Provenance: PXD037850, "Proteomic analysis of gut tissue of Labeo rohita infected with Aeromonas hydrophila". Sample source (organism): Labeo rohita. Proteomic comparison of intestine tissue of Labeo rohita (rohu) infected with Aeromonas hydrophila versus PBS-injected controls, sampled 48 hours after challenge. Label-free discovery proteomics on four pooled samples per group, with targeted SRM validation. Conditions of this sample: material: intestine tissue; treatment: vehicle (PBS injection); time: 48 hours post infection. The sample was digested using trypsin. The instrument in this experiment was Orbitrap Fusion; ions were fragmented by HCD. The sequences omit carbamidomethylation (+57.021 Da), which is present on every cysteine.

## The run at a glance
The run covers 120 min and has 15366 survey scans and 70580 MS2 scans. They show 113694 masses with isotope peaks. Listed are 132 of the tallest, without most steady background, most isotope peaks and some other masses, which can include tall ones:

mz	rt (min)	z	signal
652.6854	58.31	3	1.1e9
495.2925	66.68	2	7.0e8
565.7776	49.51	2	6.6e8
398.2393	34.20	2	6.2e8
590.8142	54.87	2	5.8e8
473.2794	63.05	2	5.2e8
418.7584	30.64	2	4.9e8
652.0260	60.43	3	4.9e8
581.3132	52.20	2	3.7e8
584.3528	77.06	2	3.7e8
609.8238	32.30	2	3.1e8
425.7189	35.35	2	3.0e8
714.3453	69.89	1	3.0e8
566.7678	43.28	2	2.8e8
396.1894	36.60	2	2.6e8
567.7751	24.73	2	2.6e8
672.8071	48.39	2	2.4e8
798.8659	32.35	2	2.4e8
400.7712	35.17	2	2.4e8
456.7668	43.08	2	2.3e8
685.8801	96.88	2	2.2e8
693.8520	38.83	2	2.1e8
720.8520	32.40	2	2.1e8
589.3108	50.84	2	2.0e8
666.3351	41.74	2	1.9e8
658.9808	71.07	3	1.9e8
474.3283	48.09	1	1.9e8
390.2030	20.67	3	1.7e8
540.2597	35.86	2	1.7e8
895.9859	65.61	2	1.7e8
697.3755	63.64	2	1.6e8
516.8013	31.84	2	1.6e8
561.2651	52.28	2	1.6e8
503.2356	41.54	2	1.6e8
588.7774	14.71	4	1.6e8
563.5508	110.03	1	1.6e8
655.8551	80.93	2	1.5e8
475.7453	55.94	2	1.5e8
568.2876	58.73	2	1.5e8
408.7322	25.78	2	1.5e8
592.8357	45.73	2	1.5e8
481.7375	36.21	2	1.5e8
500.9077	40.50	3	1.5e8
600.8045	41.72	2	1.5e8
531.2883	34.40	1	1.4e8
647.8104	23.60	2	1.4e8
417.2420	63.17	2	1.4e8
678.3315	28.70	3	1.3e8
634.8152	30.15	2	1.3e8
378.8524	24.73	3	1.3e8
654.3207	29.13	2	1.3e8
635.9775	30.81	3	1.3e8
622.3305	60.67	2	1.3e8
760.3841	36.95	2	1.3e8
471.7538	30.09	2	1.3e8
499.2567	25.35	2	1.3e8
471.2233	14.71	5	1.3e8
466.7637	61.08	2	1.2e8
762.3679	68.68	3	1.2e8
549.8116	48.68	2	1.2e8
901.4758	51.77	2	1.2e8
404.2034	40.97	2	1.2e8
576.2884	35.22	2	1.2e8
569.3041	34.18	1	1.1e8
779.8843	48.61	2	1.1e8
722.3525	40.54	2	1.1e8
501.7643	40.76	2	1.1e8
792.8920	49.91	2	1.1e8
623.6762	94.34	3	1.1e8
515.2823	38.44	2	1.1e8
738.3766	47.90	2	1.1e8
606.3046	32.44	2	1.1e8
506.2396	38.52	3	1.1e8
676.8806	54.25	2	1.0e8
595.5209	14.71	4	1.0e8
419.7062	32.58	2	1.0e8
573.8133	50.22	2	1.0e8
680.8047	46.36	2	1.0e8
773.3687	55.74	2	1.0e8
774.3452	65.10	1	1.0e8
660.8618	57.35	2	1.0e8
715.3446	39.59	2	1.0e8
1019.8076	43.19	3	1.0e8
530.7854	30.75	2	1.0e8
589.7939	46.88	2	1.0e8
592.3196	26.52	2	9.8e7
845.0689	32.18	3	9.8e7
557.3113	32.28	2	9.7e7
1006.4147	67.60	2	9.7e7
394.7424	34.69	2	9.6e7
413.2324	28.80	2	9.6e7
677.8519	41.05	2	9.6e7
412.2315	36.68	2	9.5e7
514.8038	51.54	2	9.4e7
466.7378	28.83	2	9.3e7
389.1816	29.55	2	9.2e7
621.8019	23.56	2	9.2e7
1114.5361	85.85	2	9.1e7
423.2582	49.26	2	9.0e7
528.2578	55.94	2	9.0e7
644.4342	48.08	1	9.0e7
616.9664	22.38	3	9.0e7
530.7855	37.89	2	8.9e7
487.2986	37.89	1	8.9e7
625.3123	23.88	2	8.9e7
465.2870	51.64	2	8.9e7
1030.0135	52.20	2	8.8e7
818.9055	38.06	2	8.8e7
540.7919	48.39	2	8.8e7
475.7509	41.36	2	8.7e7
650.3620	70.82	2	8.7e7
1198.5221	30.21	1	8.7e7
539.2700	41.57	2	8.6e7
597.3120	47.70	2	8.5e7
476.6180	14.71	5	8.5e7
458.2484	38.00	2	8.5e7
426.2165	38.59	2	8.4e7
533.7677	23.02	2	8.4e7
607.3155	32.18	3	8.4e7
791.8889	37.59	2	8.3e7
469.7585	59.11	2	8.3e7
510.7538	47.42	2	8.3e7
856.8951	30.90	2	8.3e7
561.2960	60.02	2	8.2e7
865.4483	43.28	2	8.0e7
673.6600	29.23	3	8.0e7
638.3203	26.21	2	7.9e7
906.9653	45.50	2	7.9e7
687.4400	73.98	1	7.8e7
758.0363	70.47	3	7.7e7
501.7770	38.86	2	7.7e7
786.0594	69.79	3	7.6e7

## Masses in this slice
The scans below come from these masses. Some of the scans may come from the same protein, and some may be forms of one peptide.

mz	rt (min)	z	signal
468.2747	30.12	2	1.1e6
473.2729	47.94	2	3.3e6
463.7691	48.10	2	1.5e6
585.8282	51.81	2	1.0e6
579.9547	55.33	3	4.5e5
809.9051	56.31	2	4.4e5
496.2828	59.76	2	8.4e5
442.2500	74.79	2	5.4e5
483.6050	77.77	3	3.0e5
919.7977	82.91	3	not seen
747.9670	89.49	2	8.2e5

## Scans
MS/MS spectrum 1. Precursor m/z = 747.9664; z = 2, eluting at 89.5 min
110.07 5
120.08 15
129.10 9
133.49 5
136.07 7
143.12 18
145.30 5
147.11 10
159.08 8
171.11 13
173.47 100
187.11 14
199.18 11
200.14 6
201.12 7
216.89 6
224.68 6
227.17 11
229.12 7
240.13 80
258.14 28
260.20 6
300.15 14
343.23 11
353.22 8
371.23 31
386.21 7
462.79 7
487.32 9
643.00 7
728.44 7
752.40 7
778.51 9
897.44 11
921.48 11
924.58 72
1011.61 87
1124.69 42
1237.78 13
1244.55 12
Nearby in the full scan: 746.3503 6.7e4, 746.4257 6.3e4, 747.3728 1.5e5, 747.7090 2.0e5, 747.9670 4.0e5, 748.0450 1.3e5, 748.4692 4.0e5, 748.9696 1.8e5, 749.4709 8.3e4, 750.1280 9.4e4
First choice: ASVLLSPVQLNLLK 0.99
Source protein: UDP-glucose ceramide glucosyltransferase-like 1 (ROHU_017340, A0A498NGH7)
Explained peaks:
129.10  y1-H2O
147.11  y1
159.08  b2
187.11  SV internal
199.18  LL-CO internal
201.12  LS internal
227.17  LL internal
240.13  b3-H2O
258.14  b3
260.20  y2
343.23  a4
353.22  b4-H2O
371.23  b4
487.32  y4
924.58  y8
1011.61  y9
1124.69  y10
1237.78  y11

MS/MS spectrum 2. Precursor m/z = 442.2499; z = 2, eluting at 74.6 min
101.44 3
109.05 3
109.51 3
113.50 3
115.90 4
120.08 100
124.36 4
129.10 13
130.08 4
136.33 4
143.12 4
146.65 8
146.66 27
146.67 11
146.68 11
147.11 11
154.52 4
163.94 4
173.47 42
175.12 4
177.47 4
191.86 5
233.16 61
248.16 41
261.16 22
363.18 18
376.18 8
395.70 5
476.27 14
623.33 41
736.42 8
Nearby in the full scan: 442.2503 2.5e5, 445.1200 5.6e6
First choice: FLFLDTK 0.99
Source protein: UDP-glucose ceramide glucosyltransferase-like 1 (ROHU_017340, A0A498NGH7)
Explained peaks:
120.08  imm(F)
129.10  y1-H2O
130.08  y1-NH3
147.11  y1
233.16  a2
248.16  y2
261.16  b2
363.18  y3
376.18  FLD internal
476.27  y4
623.33  y5
736.42  y6

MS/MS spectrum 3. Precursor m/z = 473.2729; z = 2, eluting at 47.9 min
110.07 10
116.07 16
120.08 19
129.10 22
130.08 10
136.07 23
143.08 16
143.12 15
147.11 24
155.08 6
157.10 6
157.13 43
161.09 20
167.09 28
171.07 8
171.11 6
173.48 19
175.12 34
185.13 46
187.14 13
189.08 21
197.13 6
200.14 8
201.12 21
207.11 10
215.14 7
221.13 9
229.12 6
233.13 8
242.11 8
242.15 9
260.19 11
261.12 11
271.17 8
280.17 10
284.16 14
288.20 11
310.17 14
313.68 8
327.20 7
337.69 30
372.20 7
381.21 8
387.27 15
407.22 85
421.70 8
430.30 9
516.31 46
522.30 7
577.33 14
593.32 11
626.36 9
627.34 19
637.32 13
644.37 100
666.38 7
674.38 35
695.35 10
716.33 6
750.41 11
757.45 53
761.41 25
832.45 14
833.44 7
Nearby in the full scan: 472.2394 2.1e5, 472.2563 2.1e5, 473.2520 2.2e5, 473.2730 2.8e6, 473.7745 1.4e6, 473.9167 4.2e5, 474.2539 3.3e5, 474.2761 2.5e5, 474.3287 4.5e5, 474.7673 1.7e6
First choice: LASPGIPYK 0.98
Source protein: NAD(P) transhydrogenase, mitochondrial (ROHU_020409, A0A498N8P1)
Explained peaks:
129.10  y1-H2O
130.08  y1-NH3
136.07  imm(Y)
147.11  y1
157.13  a2
185.13  b2
242.11  SPG internal
310.17  y2
337.69  y6^2
372.20  y7-H2O^2
381.21  y7^2
407.22  y3
577.33  y5
674.38  y6
761.41  y7
832.45  y8

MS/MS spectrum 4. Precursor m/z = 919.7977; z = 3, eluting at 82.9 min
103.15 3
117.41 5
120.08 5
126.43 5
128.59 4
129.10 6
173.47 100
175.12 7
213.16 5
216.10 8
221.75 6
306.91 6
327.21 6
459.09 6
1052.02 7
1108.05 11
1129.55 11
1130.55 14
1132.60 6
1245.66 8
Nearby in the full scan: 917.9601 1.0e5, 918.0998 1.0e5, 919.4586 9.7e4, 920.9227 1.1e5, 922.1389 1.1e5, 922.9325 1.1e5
First choice: none found

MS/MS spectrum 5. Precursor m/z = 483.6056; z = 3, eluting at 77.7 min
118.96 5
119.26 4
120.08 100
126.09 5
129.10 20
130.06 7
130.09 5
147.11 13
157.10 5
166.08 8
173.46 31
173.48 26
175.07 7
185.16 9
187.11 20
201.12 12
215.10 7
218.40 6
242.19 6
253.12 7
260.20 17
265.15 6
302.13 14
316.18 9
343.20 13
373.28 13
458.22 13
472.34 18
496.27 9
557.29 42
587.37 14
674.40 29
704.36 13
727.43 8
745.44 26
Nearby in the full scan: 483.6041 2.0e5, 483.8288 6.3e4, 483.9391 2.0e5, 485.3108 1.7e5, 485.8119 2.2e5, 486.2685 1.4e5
First choice: DVKDVFASDVLLK 0.99
Source protein: NAD(P) transhydrogenase, mitochondrial (ROHU_020409, A0A498N8P1)
Explained peaks:
120.08  imm(F)
129.10  y1-H2O
130.09  y1-NH3
147.11  y1
187.11  a2
215.10  b2
242.19  y2-H2O
260.20  y2
302.13  SDV internal
343.20  b3
373.28  y3
458.22  b4
472.34  y4
557.29  b5
587.37  y5
674.40  y6
704.36  b6
727.43  y7-H2O
745.44  y7

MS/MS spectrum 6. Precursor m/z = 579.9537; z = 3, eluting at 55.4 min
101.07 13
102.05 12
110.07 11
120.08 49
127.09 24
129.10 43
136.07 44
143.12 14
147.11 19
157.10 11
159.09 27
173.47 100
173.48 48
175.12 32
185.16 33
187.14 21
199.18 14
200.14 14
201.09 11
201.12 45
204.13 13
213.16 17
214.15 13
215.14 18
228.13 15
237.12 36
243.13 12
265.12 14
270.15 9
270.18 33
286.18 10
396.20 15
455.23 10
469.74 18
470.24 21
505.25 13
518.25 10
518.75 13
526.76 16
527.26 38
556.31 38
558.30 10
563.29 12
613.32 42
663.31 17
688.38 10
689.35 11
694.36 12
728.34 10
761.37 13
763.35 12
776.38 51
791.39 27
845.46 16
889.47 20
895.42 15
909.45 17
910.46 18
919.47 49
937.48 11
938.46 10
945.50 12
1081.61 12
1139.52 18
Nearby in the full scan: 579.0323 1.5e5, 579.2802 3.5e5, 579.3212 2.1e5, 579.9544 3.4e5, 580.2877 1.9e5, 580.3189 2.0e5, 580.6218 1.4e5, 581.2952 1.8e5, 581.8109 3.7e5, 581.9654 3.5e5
First choice: IVAEWSDYDQEVKR 0.70
Source protein: UDP-glucose ceramide glucosyltransferase-like 1 (ROHU_017340, A0A498NGH7), if the peptide is right
Explained peaks:
101.07  imm(Q)
102.05  imm(E)
136.07  imm(Y)
159.09  imm(W)
175.12  y1
185.16  a2
213.16  b2
518.25  y8-NH3^2
526.76  y8^2
663.31  y10^2
763.35  y12^2
919.47  y7-H2O
937.48  y7
1139.52  y9

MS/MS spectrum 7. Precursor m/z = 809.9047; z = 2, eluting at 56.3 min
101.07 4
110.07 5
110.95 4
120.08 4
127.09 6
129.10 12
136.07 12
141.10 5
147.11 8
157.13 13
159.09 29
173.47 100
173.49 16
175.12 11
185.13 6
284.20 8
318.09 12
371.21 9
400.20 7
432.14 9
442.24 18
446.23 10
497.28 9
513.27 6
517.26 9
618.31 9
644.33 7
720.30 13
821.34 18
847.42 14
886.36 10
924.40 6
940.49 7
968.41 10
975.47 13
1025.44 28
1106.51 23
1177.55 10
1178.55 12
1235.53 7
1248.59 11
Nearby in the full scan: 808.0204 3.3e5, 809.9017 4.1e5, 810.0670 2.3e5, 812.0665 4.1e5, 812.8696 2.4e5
First choice: AIWAAMQTQTANNAK 0.99
Source protein: UDP-glucose ceramide glucosyltransferase-like 1 (ROHU_017340, A0A498NGH7)
Explained peaks:
101.07  imm(Q)
129.10  y1-H2O
147.11  y1
157.13  a2
159.09  imm(W)
185.13  b2
371.21  b3
442.24  b4
446.23  y4
513.27  b5
517.26  y5
618.31  y6
644.33  b6
847.42  y8
975.47  y9
1106.51  y10
1177.55  y11
1178.55  y11 isotope
1248.59  y12

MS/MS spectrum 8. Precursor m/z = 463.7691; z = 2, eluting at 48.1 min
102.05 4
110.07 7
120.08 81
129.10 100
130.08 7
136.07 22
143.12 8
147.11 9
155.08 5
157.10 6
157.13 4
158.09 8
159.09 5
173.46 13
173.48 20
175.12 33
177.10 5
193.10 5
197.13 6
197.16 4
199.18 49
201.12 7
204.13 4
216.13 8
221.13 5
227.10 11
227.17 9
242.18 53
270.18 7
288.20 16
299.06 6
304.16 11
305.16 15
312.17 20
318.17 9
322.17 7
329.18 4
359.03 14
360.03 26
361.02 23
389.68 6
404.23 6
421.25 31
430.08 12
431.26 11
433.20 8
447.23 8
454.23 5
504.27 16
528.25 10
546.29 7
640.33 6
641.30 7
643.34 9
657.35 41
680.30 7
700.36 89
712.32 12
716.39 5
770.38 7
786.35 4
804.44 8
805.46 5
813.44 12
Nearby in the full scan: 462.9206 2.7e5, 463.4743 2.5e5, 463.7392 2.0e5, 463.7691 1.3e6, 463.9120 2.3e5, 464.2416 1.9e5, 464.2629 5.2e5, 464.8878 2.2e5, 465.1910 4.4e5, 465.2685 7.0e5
First choice: IIGPLEER 0.99
Source protein: UDP-glucose ceramide glucosyltransferase-like 1 (ROHU_017340, A0A498NGH7)
Explained peaks:
102.05  imm(E)
158.09  y1-NH3
175.12  y1
199.18  a2
227.17  b2
304.16  y2
322.17  y5^2
433.20  y3
546.29  y4
643.34  y5
700.36  y6
813.44  y7

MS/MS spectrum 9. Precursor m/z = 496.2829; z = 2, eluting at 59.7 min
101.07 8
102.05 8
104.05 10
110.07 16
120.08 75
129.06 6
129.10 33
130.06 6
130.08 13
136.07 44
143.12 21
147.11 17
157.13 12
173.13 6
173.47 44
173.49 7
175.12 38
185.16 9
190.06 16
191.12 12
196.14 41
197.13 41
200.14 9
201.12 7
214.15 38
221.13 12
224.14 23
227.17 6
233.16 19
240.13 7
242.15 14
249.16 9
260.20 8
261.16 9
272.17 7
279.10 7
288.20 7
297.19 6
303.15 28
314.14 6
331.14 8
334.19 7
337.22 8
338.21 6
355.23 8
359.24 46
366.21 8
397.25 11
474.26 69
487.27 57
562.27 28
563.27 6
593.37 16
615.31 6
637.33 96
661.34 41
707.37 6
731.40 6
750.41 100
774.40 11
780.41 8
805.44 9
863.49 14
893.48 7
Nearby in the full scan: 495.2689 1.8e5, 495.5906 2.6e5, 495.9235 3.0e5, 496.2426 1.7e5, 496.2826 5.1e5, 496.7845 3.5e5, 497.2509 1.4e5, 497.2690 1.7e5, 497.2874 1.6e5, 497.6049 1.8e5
First choice: QLLYDAIR 0.99
Source protein: UDP-glucose ceramide glucosyltransferase-like 1 (ROHU_017340, A0A498NGH7)
Explained peaks:
101.07  a1
136.07  imm(Y)
175.12  y1
214.15  a2
224.14  b2-H2O
227.17  LL internal
242.15  b2
279.10  YD internal
288.20  y2
337.22  b3-H2O
338.21  b3-NH3
355.23  b3
359.24  y3
474.26  y4
487.27  parent-H2O^2
615.31  b5-H2O
637.33  y5
750.41  y6
863.49  y7

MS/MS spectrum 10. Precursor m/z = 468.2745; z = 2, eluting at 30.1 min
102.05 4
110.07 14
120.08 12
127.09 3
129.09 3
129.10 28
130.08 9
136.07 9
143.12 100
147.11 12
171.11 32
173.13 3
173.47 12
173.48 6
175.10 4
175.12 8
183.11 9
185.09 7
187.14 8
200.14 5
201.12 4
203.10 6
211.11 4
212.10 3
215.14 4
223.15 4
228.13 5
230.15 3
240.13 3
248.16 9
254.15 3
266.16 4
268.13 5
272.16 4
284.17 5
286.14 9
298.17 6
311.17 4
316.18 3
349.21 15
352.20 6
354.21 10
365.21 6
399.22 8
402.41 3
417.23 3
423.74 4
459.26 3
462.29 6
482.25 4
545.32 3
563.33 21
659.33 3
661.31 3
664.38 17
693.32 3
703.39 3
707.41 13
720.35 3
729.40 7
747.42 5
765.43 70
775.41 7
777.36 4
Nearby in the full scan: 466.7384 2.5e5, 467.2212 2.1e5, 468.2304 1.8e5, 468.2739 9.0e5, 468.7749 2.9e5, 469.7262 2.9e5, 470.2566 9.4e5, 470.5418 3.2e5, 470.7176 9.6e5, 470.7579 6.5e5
First choice: AVTTTLTTK 0.99
Source protein: UDP-glucose ceramide glucosyltransferase-like 1 (ROHU_017340, A0A498NGH7)
Explained peaks:
129.10  y1-H2O
130.08  y1-NH3
143.12  a2
147.11  y1
171.11  b2
173.13  VT-CO internal
183.11  VT-H2O internal
185.09  TT-H2O internal
187.14  TL-CO internal
201.12  VT internal
203.10  TT internal
215.14  TL internal
230.15  y2-H2O
248.16  y2
254.15  b3-H2O
298.17  TTL-H2O internal
316.18  TTL internal
349.21  y3
417.23  TTTL internal
459.26  parent-H2O^2
462.29  y4
545.32  y5-H2O
563.33  y5
664.38  y6
747.42  y7-H2O
765.43  y7

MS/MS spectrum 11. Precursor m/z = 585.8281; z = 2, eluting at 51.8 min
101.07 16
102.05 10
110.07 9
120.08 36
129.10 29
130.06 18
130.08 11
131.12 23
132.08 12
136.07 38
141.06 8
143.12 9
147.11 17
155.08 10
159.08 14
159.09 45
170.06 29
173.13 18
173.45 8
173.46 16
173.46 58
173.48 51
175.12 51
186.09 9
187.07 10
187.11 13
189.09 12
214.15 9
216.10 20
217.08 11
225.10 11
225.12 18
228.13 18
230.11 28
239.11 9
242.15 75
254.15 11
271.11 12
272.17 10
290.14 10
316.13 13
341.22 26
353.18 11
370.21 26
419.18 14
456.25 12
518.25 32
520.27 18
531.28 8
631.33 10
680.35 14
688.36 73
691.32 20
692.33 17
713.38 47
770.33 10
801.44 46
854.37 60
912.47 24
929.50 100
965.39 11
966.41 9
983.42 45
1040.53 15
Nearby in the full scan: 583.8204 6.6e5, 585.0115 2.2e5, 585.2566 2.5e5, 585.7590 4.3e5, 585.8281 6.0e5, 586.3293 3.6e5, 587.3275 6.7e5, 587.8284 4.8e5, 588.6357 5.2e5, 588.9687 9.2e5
First choice: IQQLGIVEDR 0.99
Source protein: UDP-glucose ceramide glucosyltransferase-like 1 (ROHU_017340, A0A498NGH7)
Explained peaks:
101.07  imm(Q)
102.05  imm(E)
175.12  y1
214.15  a2
225.12  b2-NH3
242.15  b2
290.14  y2
353.18  b3-NH3
370.21  b3
419.18  y3
456.25  y8-H2O^2
518.25  y4
520.27  y9-H2O^2
688.36  y6
801.44  y7
912.47  y8-NH3
929.50  y8
1040.53  y9-NH3

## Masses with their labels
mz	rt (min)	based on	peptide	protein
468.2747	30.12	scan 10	AVTTTLTTK	UDP-glucose ceramide glucosyltransferase-like 1 (A0A498NGH7)
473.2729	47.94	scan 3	LASPGIPYK	NAD(P) transhydrogenase, mitochondrial (A0A498N8P1)
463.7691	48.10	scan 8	IIGPLEER	UDP-glucose ceramide glucosyltransferase-like 1 (A0A498NGH7)
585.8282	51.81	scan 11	IQQLGIVEDR	UDP-glucose ceramide glucosyltransferase-like 1 (A0A498NGH7)
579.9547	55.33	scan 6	IVAEWSDYDQEVKR (uncertain)	UDP-glucose ceramide glucosyltransferase-like 1 (A0A498NGH7), if the peptide is right
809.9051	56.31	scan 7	AIWAAMQTQTANNAK	UDP-glucose ceramide glucosyltransferase-like 1 (A0A498NGH7)
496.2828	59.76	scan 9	QLLYDAIR	UDP-glucose ceramide glucosyltransferase-like 1 (A0A498NGH7)
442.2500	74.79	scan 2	FLFLDTK	UDP-glucose ceramide glucosyltransferase-like 1 (A0A498NGH7)
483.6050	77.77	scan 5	DVKDVFASDVLLK	NAD(P) transhydrogenase, mitochondrial (A0A498N8P1)
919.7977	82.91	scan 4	no label	-
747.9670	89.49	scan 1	ASVLLSPVQLNLLK	UDP-glucose ceramide glucosyltransferase-like 1 (A0A498NGH7)

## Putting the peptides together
- Scans 1, 2, 7, 8, 9, 10 and 11: 7 peptides of UDP-glucose ceramide glucosyltransferase-like 1 (ROHU_017340, A0A498NGH7). These scans cover residues 23-31, 82-95, 700-706, 745-752, 782-796, 868-875 and 902-911 of its 1618 residues. Scan 6 may belong here too.
- Scans 3 and 5: 2 peptides of NAD(P) transhydrogenase, mitochondrial (ROHU_020409, A0A498N8P1). These scans cover residues 46-54 and 114-126 of its 1063 residues.